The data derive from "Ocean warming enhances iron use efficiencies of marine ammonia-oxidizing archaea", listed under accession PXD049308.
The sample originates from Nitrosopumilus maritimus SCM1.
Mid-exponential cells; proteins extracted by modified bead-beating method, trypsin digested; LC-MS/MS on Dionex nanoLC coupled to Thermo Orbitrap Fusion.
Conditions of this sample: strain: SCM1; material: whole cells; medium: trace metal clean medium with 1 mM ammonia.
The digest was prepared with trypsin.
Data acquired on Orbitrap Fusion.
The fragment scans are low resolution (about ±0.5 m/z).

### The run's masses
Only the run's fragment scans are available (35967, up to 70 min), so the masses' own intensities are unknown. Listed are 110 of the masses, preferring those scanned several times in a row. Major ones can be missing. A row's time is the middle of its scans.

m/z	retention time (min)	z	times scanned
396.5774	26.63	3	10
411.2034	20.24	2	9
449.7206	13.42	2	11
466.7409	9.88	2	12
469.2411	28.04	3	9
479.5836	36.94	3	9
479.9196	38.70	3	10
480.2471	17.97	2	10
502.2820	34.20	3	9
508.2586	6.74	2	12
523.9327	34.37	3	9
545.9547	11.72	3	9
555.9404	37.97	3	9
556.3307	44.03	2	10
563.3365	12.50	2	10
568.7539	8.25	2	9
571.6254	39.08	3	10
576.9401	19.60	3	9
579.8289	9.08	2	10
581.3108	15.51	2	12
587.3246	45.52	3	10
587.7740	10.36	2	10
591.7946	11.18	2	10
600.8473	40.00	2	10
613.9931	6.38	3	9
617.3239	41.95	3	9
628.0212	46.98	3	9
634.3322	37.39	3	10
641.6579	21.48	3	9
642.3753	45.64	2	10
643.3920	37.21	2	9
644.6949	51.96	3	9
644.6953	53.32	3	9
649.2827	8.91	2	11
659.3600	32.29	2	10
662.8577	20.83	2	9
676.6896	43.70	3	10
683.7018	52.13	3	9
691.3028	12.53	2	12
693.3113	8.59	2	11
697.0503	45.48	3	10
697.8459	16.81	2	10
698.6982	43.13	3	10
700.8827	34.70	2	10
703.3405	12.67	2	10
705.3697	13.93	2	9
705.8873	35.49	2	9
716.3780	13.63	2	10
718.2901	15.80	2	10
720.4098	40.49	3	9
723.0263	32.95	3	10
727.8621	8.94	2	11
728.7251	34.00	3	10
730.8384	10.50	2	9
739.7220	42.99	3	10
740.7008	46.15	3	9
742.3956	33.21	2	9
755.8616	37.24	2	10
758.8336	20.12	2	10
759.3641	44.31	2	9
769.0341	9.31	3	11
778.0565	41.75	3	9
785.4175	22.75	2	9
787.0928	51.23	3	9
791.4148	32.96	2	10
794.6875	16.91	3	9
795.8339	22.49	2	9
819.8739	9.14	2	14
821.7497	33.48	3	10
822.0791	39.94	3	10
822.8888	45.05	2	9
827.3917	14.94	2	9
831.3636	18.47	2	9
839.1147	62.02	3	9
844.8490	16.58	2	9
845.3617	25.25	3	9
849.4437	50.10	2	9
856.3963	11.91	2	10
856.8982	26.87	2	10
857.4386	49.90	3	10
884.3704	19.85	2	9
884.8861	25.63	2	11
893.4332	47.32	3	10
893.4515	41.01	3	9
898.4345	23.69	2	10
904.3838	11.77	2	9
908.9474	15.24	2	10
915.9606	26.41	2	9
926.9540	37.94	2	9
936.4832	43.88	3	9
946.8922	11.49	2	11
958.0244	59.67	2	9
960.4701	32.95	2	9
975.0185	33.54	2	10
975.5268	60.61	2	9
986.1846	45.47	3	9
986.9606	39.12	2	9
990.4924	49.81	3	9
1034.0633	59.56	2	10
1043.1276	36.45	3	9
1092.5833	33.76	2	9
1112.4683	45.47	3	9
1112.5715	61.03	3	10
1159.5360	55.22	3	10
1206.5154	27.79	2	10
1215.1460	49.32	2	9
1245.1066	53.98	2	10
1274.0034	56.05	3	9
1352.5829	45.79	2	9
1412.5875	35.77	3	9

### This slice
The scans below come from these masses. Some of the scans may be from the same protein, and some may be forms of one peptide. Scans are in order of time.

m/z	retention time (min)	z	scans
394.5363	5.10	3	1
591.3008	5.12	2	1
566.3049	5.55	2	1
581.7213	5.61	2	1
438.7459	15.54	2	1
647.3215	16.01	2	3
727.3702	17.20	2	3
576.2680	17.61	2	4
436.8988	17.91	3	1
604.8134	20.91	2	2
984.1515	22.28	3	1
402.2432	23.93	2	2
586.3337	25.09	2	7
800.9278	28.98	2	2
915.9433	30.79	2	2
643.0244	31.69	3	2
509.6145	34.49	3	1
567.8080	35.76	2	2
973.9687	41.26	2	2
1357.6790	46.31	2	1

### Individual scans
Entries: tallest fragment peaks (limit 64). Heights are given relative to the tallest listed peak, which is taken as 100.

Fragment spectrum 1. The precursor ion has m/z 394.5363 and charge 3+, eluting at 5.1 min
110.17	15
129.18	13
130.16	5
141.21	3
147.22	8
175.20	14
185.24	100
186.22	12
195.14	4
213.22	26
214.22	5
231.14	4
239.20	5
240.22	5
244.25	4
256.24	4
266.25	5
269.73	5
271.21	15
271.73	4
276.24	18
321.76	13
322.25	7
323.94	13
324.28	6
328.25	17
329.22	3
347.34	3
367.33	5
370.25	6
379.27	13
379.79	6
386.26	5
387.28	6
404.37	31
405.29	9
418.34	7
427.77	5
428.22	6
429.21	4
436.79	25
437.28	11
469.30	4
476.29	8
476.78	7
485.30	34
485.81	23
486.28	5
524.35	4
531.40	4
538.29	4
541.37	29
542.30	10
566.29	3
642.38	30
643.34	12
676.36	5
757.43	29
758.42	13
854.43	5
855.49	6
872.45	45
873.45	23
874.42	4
Peak identities:
175.20,y1
276.24,y2
404.37,y3
541.37,y4
642.38,y5
757.43,y6
379.27,y6^2+
872.45,y7
436.79,y7^2+
485.30,y8^2+
323.94,y8^3+
213.22,b2
386.26,y3-18
387.28,y3-17
524.35,y4-17
854.43,y7-18
185.24,a2
110.17,H immonium
405.29,y3 isotope
542.30,y4 isotope
643.34,y5 isotope
758.42,y6 isotope
873.45,y7 isotope
Top candidate: LVPDDTHQTR
Match confidence: almost certain
Lower-ranked matches: nothing close
From: Histidine kinase (Nmar_0556, A9A239)

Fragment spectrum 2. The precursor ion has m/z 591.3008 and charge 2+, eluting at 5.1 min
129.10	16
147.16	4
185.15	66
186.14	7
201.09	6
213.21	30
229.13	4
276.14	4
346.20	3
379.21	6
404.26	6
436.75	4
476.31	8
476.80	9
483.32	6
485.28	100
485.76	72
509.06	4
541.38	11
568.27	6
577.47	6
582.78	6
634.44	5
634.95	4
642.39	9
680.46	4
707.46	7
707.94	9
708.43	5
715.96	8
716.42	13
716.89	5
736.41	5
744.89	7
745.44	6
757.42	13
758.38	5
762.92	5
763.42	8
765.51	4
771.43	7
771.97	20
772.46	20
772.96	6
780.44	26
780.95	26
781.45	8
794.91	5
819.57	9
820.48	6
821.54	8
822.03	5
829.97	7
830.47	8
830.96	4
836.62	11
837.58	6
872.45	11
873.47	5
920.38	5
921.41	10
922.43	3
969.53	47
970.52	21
The same neutral mass as scan 1, in a different charge state and at about the same time. Shared peaks include scan 1's y3, y4, y5, y6, y6^2+, y7, y7^2+ and y8^2+.
Peak identities:
276.14,y2
404.26,y3
541.38,y4
642.39,y5
757.42,y6
379.21,y6^2+
872.45,y7
436.75,y7^2+
969.53,y8
485.28,y8^2+
213.21,b2
476.31,y8-18^2+
185.15,a2
758.38,y6 isotope
873.47,y7 isotope
970.52,y8 isotope
Top candidate: LVPDDTHQTR
Match confidence: almost certain
Lower-ranked matches: nothing close
From: Histidine kinase (Nmar_0556, A9A239)

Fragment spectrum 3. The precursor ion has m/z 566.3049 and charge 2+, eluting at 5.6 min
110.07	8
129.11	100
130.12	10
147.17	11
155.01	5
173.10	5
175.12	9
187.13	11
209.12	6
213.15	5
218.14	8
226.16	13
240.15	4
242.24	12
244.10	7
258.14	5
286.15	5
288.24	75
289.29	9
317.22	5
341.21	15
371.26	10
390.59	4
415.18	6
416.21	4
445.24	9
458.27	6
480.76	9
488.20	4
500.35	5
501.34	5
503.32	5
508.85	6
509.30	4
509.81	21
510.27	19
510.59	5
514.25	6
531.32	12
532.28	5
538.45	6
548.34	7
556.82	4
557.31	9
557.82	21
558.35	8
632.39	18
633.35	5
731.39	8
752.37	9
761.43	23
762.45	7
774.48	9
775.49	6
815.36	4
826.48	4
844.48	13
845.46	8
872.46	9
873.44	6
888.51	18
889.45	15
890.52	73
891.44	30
Peak identities:
175.12,y1
288.24,y2
531.32,y5
632.39,y6
761.43,y7
890.52,y8
509.81,y9^2+
242.24,b2
371.26,b3
500.35,b4
844.48,b8
514.25,y5-17
872.46,y8-18
826.48,b8-18
557.31,precursor-18^2+
532.28,y5 isotope
633.35,y6 isotope
762.45,y7 isotope
845.46,b8 isotope
891.44,y8 isotope
Top candidate: IKEETGADIR
Match confidence: almost certain
Lower-ranked matches: nothing close
From: Proline--tRNA ligase (proS, A9A3C5)

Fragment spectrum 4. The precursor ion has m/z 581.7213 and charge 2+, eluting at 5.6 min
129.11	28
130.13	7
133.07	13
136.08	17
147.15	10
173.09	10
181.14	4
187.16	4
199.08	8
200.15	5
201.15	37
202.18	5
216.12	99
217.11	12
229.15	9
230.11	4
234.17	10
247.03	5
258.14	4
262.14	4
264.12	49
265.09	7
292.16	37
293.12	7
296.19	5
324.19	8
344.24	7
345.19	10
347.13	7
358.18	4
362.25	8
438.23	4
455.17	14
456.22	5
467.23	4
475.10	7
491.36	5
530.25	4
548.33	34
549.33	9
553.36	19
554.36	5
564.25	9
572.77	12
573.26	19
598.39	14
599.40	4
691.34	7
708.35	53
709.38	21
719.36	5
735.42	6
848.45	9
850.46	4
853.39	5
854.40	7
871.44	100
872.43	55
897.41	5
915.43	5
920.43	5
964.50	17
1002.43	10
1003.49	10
Peak identities:
147.15,y1
234.17,y2
362.25,y3
491.36,y4
548.33,y5
708.35,y6
871.44,y7
1002.43,y8
292.16,b2
455.17,b3
129.11,y1-18
216.12,y2-18
344.24,y3-18
345.19,y3-17
530.25,y5-18
691.34,y6-17
853.39,y7-18
854.40,y7-17
133.07,a1
264.12,a2
572.77,precursor-18^2+
136.08,Y immonium
456.22,b3 isotope
549.33,y5 isotope
709.38,y6 isotope
872.43,y7 isotope
Top candidate: C(cam)MYC(cam)GEQSK
Match confidence: almost certain
Lower-ranked matches: nothing close
From: Proline--tRNA ligase (proS, A9A3C5)

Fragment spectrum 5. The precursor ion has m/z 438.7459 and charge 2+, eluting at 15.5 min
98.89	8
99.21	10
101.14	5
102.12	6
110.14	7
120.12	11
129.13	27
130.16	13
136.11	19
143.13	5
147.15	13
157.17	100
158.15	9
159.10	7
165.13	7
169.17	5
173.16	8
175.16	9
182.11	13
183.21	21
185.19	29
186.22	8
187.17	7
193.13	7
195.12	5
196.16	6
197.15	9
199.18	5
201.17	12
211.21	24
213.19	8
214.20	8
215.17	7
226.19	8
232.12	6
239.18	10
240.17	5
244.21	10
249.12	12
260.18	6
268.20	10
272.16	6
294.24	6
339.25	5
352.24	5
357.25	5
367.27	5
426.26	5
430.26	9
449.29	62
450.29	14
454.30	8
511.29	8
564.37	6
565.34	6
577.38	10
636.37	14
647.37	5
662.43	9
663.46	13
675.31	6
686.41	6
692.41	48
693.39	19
Peak identities:
147.15,y1
577.38,y5
692.41,y6
185.19,b2
129.13,y1-18
675.31,y6-17
157.17,a2
272.16,a3
136.11,Y immonium
693.39,y6 isotope
Top candidate: LADYAPVK
Match confidence: highly likely
Lower-ranked matches: nothing close
From: Proline--tRNA ligase (proS, A9A3C5)

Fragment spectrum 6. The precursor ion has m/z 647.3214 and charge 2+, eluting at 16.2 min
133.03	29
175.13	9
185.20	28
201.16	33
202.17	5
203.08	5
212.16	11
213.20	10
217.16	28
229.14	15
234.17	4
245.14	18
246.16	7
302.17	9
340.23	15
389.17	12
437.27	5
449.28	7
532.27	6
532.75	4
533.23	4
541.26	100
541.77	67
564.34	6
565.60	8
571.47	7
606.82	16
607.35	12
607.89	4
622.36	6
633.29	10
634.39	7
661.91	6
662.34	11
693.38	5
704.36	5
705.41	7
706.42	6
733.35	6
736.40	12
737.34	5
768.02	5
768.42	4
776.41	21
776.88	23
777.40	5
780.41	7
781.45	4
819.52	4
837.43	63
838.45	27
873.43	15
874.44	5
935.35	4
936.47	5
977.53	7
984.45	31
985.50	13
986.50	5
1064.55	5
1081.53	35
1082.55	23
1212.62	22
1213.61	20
Peak identities:
234.17,y2
449.28,y4
564.34,y5
693.38,y6
780.41,y7
837.43,y8
984.45,y9
1081.53,y10
541.26,y10^2+
217.16,y2-17
819.52,y8-18
1064.55,y10-17
185.20,a2
781.45,y7 isotope
838.45,y8 isotope
985.50,y9 isotope
1082.55,y10 isotope
Top candidate: VIPFGSEDTNSK
Match confidence: almost certain
Lower-ranked matches: nothing close
From: Proline--tRNA ligase (proS, A9A3C5)

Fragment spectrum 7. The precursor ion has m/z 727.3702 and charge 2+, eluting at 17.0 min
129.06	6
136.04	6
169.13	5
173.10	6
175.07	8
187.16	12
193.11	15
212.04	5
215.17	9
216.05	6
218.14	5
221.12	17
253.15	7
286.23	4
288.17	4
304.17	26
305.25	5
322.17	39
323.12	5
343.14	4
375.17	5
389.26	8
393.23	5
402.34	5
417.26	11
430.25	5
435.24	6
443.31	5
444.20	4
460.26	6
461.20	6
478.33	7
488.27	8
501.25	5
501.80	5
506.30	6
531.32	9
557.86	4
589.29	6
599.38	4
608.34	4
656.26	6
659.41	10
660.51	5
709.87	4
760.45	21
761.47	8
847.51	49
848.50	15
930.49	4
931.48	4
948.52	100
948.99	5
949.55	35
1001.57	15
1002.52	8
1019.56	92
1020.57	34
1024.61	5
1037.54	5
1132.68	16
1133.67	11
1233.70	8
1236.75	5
Peak identities:
175.07,y1
288.17,y2
402.34,y3
531.32,y4
659.41,y5
760.45,y6
847.51,y7
948.52,y8
1019.56,y9
1132.68,y10
1233.70,y11
221.12,b2
322.17,b3
435.24,b4
506.30,b5
930.49,y8-18
1001.57,y9-18
304.17,b3-18
417.26,b4-18
488.27,b5-18
589.29,b6-18
193.11,a2
478.33,a5
1024.61,a10
136.04,Y immonium
660.51,y5 isotope
761.47,y6 isotope
848.50,y7 isotope
1020.57,y9 isotope
1133.67,y10 isotope
Top candidate: GYTLATSTQENLR
Match confidence: almost certain
Lower-ranked matches: nothing close
From: Histidine kinase (Nmar_0556, A9A239)

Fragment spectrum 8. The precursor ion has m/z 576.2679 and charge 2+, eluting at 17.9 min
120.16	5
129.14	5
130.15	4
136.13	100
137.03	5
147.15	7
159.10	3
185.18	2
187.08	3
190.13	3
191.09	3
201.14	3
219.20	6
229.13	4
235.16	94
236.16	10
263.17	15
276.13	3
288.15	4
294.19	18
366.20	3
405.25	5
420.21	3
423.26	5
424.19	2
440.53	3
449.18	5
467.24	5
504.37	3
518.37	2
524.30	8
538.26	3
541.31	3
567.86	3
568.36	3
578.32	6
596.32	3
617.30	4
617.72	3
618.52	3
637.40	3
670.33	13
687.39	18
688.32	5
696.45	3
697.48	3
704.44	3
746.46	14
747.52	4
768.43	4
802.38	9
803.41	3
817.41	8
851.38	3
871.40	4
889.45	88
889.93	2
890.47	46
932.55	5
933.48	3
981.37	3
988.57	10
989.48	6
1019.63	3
Peak identities:
147.15,y1
294.19,y2
423.26,y3
524.30,y4
687.39,y5
802.38,y6
889.45,y7
988.57,y8
263.17,b2
129.14,y1-18
405.25,y3-18
670.33,y5-17
871.40,y7-18
235.16,a2
120.16,F immonium
688.32,y5 isotope
803.41,y6 isotope
989.48,y8 isotope
Top candidate: YVSDYTEFK
Match confidence: almost certain
Lower-ranked matches: nothing close
From: Proline--tRNA ligase (proS, A9A3C5)

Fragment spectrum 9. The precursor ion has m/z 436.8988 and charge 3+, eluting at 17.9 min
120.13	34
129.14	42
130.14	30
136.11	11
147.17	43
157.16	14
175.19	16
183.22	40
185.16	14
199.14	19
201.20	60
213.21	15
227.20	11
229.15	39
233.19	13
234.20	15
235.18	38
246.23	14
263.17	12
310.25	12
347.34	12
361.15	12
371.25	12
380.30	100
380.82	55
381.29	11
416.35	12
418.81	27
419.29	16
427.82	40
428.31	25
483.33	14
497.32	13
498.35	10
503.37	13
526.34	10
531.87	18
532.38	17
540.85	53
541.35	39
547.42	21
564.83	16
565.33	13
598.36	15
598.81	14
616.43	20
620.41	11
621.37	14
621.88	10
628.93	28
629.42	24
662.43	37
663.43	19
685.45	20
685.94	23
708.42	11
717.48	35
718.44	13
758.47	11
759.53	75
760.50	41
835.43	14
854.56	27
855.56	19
Peak identities:
147.17,y1
246.23,y2
503.37,y4
616.43,y5
717.48,y6
854.56,y7
427.82,y7^2+
540.85,y9^2+
361.15,y9^3+
598.36,y10^2+
229.15,b2
347.34,b6^2+
129.14,y1-18
201.20,a2
718.44,y6 isotope
855.56,y7 isotope
Top candidate: IDPEHTLEQVK
Match confidence: almost certain
Lower-ranked matches: nothing close
From: Histidine kinase (Nmar_0556, A9A239)

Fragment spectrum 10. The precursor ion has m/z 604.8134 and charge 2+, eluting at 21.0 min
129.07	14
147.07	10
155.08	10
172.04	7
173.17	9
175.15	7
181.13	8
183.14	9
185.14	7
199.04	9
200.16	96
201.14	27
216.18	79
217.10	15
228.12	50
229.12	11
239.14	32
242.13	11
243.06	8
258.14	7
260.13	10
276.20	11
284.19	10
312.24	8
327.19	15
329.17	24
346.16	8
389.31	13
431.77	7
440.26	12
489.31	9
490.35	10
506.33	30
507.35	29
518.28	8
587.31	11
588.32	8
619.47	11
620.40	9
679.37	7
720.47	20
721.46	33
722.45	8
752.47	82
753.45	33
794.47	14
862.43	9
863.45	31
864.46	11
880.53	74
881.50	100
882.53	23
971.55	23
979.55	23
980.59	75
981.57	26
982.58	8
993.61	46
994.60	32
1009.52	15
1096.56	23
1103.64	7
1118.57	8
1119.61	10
Peak identities:
147.07,y1
276.20,y2
389.31,y3
518.28,y4
752.47,y6
880.53,y7
993.61,y8
216.18,b2
329.17,b3
258.14,y2-18
863.45,y7-17
431.77,y7-18^2+
312.24,b3-17
440.26,b4-17
587.31,b5-17
753.45,y6 isotope
864.46,y7-17 isotope
994.60,y8 isotope
Top candidate: TNLQFSEIEK
Match confidence: almost certain
Lower-ranked matches: nothing close
From: Proline--tRNA ligase (proS, A9A3C5)

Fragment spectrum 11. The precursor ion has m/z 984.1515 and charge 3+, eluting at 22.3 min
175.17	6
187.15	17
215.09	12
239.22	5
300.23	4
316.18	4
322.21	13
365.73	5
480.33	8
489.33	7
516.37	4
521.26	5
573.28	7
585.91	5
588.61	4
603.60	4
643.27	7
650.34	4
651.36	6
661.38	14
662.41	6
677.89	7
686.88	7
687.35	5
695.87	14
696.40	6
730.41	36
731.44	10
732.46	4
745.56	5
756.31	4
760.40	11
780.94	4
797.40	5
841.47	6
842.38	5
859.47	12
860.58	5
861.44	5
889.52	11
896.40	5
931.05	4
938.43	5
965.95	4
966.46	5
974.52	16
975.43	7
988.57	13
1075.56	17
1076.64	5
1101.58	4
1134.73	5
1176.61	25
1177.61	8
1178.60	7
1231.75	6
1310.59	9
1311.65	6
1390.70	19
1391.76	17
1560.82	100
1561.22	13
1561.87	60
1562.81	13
Peak identities:
603.60,y5
1390.70,y12
695.87,y12^2+
974.52,y17^2+
1231.75,b11
1560.82,b14
780.94,b14^2+
1391.76,y12 isotope
Top candidate: NM(ox)ESGIIELVETDLEELATDETILEK
Match confidence: about even
Lower-ranked matches: nothing close
From: Histidine kinase (Nmar_0556, A9A239), if the peptide is right

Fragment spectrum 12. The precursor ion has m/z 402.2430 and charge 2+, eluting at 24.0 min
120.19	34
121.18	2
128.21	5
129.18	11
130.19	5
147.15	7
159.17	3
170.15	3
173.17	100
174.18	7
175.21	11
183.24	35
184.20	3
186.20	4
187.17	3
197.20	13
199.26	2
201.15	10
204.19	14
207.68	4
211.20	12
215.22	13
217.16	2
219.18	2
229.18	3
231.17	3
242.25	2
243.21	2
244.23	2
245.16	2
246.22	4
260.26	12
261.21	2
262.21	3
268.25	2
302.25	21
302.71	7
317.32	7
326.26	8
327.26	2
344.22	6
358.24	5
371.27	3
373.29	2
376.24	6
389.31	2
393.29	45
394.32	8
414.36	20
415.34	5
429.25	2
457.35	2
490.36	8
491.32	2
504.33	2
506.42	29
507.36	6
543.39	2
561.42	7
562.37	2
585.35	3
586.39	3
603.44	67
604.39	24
Peak identities:
175.21,y1
246.22,y2
506.42,y4
603.44,y5
302.25,y5^2+
201.15,b2
229.18,y2-17
376.24,y3-17
586.39,y5-17
183.24,b2-18
173.17,a2
120.19,F immonium
507.36,y4 isotope
604.39,y5 isotope
Top candidate: SIPIFAR
Match confidence: almost certain
Lower-ranked matches: nothing close
From: Proline--tRNA ligase (proS, A9A3C5)

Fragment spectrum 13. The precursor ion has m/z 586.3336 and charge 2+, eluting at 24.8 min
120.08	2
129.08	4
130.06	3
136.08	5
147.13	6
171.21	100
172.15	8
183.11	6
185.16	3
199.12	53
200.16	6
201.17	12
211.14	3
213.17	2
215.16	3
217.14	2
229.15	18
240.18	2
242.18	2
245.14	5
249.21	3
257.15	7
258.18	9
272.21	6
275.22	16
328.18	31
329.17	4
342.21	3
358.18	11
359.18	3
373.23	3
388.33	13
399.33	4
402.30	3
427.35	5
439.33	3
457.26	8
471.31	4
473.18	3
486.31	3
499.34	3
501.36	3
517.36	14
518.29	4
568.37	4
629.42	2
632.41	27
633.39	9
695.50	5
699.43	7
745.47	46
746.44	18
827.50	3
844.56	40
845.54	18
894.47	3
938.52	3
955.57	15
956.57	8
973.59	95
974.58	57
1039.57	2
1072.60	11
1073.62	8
Peak identities:
147.13,y1
275.22,y2
388.33,y3
517.36,y4
632.41,y5
745.47,y6
373.23,y6^2+
844.56,y7
973.59,y8
1072.60,y9
199.12,b2
328.18,b3
427.35,b4
257.15,y2-18
258.18,y2-17
499.34,y4-18
827.50,y7-17
955.57,y8-18
171.21,a2
399.33,a4
518.29,y4 isotope
633.39,y5 isotope
746.44,y6 isotope
845.54,y7 isotope
974.58,y8 isotope
1073.62,y9 isotope
Top candidate: VVEVLDEIQK
Match confidence: almost certain
Lower-ranked matches: nothing close
From: Proline--tRNA ligase (proS, A9A3C5)

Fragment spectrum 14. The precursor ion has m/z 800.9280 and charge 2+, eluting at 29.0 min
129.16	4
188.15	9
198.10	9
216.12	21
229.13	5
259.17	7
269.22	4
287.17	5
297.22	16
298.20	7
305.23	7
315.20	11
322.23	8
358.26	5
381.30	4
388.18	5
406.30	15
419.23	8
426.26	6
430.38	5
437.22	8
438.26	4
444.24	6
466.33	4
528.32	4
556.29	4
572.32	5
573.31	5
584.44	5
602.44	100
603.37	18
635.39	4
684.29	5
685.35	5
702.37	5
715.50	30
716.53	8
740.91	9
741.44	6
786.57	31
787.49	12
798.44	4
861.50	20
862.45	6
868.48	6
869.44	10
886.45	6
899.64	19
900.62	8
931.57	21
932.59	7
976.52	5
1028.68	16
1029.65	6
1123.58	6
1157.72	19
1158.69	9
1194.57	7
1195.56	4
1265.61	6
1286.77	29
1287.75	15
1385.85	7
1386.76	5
Peak identities:
305.23,y3
406.30,y4
602.44,y6
715.50,y7
358.26,y7^2+
786.57,y8
899.64,y9
1028.68,y10
1157.72,y11
1286.77,y12
1385.85,y13
216.12,b2
315.20,b3
444.24,b4
573.31,b5
702.37,b6
886.45,b8
129.16,y1-18
584.44,y6-18
198.10,b2-18
297.22,b3-18
426.26,b4-18
556.29,b5-17
684.29,b6-18
685.35,b6-17
798.44,b7-17
868.48,b8-18
869.44,b8-17
188.15,a2
603.37,y6 isotope
716.53,y7 isotope
787.49,y8 isotope
900.62,y9 isotope
1029.65,y10 isotope
1158.69,y11 isotope
1287.75,y12 isotope
1386.76,y13 isotope
Top candidate: NTVEEELAIPVTTGK
Match confidence: almost certain
Lower-ranked matches: nothing close
From: Proline--tRNA ligase (proS, A9A3C5)

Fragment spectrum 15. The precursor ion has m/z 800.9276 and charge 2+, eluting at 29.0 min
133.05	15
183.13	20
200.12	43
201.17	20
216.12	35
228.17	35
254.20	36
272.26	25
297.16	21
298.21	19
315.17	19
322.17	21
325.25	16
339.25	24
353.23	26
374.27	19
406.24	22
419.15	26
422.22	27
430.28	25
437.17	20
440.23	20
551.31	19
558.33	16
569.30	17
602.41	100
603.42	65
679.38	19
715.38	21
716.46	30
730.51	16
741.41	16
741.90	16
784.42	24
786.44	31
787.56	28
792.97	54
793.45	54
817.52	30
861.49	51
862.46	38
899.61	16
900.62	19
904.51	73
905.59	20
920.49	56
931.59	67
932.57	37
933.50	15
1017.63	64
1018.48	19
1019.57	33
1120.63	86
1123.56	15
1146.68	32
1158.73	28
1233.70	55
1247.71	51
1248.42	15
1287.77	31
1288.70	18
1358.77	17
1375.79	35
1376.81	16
The same precursor as scan 14 and at about the same time. Shared peaks include that scan's b2, b3, y4, y6, y7, y8 and y9.
Peak identities:
406.24,y4
602.41,y6
715.38,y7
786.44,y8
899.61,y9
216.12,b2
315.17,b3
297.16,b3-18
Top candidate: NTVEEELAIPVTTGK
Match confidence: highly likely
Lower-ranked matches: nothing close
From: Proline--tRNA ligase (proS, A9A3C5)

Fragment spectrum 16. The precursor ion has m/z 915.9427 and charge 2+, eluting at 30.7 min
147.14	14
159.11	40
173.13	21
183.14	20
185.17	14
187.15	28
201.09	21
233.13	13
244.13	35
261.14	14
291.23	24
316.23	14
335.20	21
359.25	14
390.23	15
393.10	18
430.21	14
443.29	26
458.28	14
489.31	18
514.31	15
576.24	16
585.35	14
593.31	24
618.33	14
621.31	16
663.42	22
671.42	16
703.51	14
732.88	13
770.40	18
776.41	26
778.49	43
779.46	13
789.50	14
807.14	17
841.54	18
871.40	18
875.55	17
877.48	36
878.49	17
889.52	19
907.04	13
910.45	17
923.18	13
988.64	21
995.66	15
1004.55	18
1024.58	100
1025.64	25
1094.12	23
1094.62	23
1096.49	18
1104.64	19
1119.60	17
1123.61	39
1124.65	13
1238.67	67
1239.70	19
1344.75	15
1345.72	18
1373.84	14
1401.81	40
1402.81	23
Peak identities:
147.14,y1
335.20,y3
663.42,y7
778.49,y8
877.48,y9
1024.58,y10
1123.61,y11
1238.67,y12
1401.81,y13
187.15,b2
316.23,b3
430.21,b4
593.31,b5
576.24,b5-17
159.11,a2
907.04,precursor-18^2+
779.46,y8 isotope
878.49,y9 isotope
1025.64,y10 isotope
1124.65,y11 isotope
1239.70,y12 isotope
1402.81,y13 isotope
Top candidate: SVENYDVFVDGGTITSK
Match confidence: almost certain
Lower-ranked matches: nothing close
From: L-threonylcarbamoyladenylate synthase (Nmar_1427, A9A3R1)

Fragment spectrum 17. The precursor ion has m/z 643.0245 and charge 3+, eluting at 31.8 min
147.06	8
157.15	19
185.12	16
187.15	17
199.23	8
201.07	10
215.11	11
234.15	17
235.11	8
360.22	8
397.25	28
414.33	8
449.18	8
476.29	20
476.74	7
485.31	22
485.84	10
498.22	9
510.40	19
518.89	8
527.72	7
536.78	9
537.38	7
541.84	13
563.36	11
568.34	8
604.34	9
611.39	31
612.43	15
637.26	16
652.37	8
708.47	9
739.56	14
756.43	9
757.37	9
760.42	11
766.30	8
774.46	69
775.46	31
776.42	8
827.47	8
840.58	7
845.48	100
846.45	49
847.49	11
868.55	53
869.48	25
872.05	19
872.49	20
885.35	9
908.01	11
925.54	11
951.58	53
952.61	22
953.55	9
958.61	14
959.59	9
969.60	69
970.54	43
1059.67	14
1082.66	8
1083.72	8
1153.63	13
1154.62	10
Peak identities:
147.06,y1
234.15,y2
397.25,y3
199.23,y3^2+
510.40,y4
611.39,y5
774.46,y6
845.48,y7
958.61,y8
1059.67,y9
872.05,y15^2+
185.12,b2
652.37,b6
739.56,b7
868.55,b8
969.60,b9
485.31,b9^2+
1082.66,b10
541.84,b10^2+
1153.63,b11
766.30,b14^2+
756.43,y6-18
827.47,y7-18
951.58,b9-18
476.29,b9-18^2+
568.34,b11-18^2+
157.15,a2
840.58,a8
637.26,precursor-18^3+
612.43,y5 isotope
775.46,y6 isotope
846.45,y7 isotope
869.48,b8 isotope
952.61,b9-18 isotope
959.59,y8 isotope
970.54,b9 isotope
1154.62,b11 isotope
Top candidate: LALRPTSETLAYTLYSK
Match confidence: almost certain
Lower-ranked matches: nothing close
From: Proline--tRNA ligase (proS, A9A3C5)

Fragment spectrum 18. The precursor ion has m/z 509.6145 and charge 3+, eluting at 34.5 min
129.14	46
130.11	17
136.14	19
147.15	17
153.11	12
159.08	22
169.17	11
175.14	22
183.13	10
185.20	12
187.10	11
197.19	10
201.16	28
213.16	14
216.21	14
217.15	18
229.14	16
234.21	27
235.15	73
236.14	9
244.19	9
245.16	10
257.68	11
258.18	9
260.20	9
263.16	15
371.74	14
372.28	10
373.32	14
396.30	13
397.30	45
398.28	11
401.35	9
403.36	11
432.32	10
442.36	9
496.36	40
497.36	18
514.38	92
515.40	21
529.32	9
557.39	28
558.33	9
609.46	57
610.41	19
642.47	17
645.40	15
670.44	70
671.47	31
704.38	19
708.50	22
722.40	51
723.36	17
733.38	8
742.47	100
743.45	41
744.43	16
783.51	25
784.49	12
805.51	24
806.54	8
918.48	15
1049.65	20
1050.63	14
Peak identities:
147.15,y1
234.21,y2
397.30,y3
496.36,y4
609.46,y5
708.50,y6
805.51,y7
403.36,y7^2+
1049.65,y9
263.16,b2
722.40,b6
918.48,b8
129.14,y1-18
216.21,y2-18
217.15,y2-17
245.16,b2-18
704.38,b6-18
401.35,b7-18^2+
235.15,a2
136.14,Y immonium
398.28,y3 isotope
497.36,y4 isotope
610.41,y5 isotope
723.36,b6 isotope
806.54,y7 isotope
1050.63,y9 isotope
Top candidate: DFSKPFPVLVYSK
Match confidence: almost certain
Lower-ranked matches: nothing close
From: L-threonylcarbamoyladenylate synthase (Nmar_1427, A9A3R1)

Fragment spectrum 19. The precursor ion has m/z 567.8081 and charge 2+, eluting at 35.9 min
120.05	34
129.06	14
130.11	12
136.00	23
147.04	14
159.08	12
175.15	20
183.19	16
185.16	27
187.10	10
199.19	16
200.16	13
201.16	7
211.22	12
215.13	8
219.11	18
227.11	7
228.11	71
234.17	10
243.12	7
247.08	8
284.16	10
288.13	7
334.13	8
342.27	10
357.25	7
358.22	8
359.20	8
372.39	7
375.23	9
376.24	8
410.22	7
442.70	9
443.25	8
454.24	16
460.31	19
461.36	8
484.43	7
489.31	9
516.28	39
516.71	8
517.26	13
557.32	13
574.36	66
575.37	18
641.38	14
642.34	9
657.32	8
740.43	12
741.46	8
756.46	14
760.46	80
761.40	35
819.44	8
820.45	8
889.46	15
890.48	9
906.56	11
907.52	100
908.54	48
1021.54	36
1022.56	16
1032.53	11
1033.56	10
Peak identities:
175.15,y1
288.13,y2
460.31,y4
574.36,y5
760.46,y6
907.52,y7
454.24,y7^2+
1021.54,y8
228.11,b2
375.23,b3
342.27,y3-17
443.25,y4-17
557.32,y5-17
889.46,y7-18
211.22,b2-17
357.25,b3-18
358.22,b3-17
657.32,b5-18
819.44,a7
120.05,F immonium
159.08,W immonium
461.36,y4 isotope
575.37,y5 isotope
761.40,y6 isotope
908.54,y7 isotope
1022.56,y8 isotope
Top candidate: INFWNTALR
Match confidence: almost certain
Lower-ranked matches: nothing close
From: Proline--tRNA ligase (proS, A9A3C5)

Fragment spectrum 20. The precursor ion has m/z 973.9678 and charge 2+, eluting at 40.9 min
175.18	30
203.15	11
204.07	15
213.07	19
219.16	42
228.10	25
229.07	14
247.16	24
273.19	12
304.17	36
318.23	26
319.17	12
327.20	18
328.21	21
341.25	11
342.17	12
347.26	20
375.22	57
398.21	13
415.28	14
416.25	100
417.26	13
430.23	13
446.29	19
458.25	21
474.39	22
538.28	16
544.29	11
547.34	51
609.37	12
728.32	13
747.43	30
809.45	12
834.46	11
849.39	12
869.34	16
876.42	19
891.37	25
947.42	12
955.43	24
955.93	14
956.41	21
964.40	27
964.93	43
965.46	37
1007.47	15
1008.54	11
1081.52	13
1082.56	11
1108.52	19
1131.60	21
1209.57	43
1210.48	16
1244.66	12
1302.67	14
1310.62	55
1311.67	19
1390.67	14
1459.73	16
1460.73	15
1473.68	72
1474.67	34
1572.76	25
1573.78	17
Peak identities:
204.07,y2
319.17,y3
416.25,y4
547.34,y5
747.43,y7
876.42,y8
1007.47,y9
1108.52,y10
1209.57,y11
1310.62,y12
1473.68,y13
1572.76,y14
247.16,b2
304.17,b3
375.22,b4
474.39,b5
398.21,y4-18
219.16,a2
347.26,a4
446.29,a5
609.37,a6
964.93,precursor-18^2+
417.26,y4 isotope
1008.54,y9 isotope
1210.48,y11 isotope
1311.67,y12 isotope
1474.67,y13 isotope
1573.78,y14 isotope
Top candidate: FVGAVYTTTMESIMPDGK
Match confidence: almost certain
Lower-ranked matches: nothing close
From: Proline--tRNA ligase (proS, A9A3C5)

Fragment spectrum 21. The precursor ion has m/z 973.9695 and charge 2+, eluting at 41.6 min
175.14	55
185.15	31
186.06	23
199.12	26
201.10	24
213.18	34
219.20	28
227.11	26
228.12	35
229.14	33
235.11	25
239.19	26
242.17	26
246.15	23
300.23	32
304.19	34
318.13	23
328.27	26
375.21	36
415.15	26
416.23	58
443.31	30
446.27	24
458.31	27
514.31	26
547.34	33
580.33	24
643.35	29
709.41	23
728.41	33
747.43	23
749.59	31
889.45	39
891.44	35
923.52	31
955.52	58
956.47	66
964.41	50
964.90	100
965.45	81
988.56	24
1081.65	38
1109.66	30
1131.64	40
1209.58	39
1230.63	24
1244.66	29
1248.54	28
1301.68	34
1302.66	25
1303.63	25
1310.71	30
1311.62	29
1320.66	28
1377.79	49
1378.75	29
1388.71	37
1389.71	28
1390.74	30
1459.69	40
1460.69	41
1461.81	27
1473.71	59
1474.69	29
The same precursor as scan 20. Shared peaks include that scan's b3, b4, y4, y5, y7, y11, y12 and y13.
Peak identities:
416.23,y4
547.34,y5
747.43,y7
1209.58,y11
1310.71,y12
1473.71,y13
304.19,b3
375.21,b4
643.35,y6-17
219.20,a2
446.27,a5
964.90,precursor-18^2+
1311.62,y12 isotope
1474.69,y13 isotope
Top candidate: FVGAVYTTTMESIMPDGK
Match confidence: highly likely
Lower-ranked matches: nothing close
From: Proline--tRNA ligase (proS, A9A3C5)

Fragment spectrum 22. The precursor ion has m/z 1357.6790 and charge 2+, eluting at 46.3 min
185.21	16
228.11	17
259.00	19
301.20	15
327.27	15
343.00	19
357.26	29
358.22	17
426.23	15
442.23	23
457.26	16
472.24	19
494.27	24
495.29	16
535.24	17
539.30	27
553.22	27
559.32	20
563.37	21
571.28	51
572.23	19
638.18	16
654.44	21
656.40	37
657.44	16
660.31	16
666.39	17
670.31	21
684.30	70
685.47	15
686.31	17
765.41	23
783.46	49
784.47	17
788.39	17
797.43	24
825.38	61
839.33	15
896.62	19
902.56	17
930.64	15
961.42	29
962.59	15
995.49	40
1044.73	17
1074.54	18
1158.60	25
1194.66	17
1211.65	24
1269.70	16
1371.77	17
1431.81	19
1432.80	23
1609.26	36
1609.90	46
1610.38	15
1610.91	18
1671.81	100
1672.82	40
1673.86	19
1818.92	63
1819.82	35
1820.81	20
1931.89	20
Peak identities:
494.27,y4
825.38,y7
995.49,y9
1158.60,y10
1671.81,y15
1818.92,y16
1931.89,y17
457.26,b4
571.28,b6
684.30,b7
783.46,b8
896.62,b9
553.22,b6-18
666.39,b7-18
765.41,b8-18
185.21,a2
656.40,a7
572.23,b6 isotope
685.47,b7 isotope
784.47,b8 isotope
1672.82,y15 isotope
1819.82,y16 isotope
Top candidate: VIEDGGIVIFPTDTVYGIGC(cam)NPYSK
Match confidence: highly likely
Lower-ranked matches: nothing close
From: L-threonylcarbamoyladenylate synthase (Nmar_1427, A9A3R1)

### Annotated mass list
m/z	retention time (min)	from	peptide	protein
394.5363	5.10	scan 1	LVPDDTHQTR	Histidine kinase (A9A239)
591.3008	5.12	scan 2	LVPDDTHQTR	Histidine kinase (A9A239)
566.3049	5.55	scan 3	IKEETGADIR	proS
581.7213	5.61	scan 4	C(cam)MYC(cam)GEQSK	proS
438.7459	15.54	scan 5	LADYAPVK	proS
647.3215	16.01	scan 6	VIPFGSEDTNSK	proS
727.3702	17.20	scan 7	GYTLATSTQENLR	Histidine kinase (A9A239)
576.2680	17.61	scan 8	YVSDYTEFK	proS
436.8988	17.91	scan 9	IDPEHTLEQVK	Histidine kinase (A9A239)
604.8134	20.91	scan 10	TNLQFSEIEK	proS
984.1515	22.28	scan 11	NM(ox)ESGIIELVETDLEELATDETILEK (uncertain)	Histidine kinase (A9A239), if the peptide is right
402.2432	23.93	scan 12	SIPIFAR	proS
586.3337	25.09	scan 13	VVEVLDEIQK	proS
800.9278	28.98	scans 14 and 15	NTVEEELAIPVTTGK	proS
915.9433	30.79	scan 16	SVENYDVFVDGGTITSK	L-threonylcarbamoyladenylate synthase (A9A3R1)
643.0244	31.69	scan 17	LALRPTSETLAYTLYSK	proS
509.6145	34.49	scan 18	DFSKPFPVLVYSK	L-threonylcarbamoyladenylate synthase (A9A3R1)
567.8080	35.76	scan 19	INFWNTALR	proS
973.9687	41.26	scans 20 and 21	FVGAVYTTTMESIMPDGK	proS
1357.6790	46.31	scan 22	VIEDGGIVIFPTDTVYGIGC(cam)NPYSK	L-threonylcarbamoyladenylate synthase (A9A3R1)

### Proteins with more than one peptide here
- Scans 1, 2, 7 and 9: 3 peptides of Histidine kinase (Nmar_0556, A9A239). These scans cover residues 67-79, 131-141 and 193-202 of its 826 residues. Scan 11 may belong here too.
- Scans 3, 4, 5, 6, 8, 10, 12, 13, 14, 15, 17, 19, 20 and 21: 12 peptides of Proline--tRNA ligase (proS, A9A3C5). These scans cover residues 29-36, 108-124, 136-144, 187-201, 208-225, 375-394, 410-418 and 441-478 of its 480 residues.
- Scans 16, 18 and 22: 3 peptides of L-threonylcarbamoyladenylate synthase (Nmar_1427, A9A3R1). These scans cover residues 16-40, 53-65 and 153-169 of its 198 residues.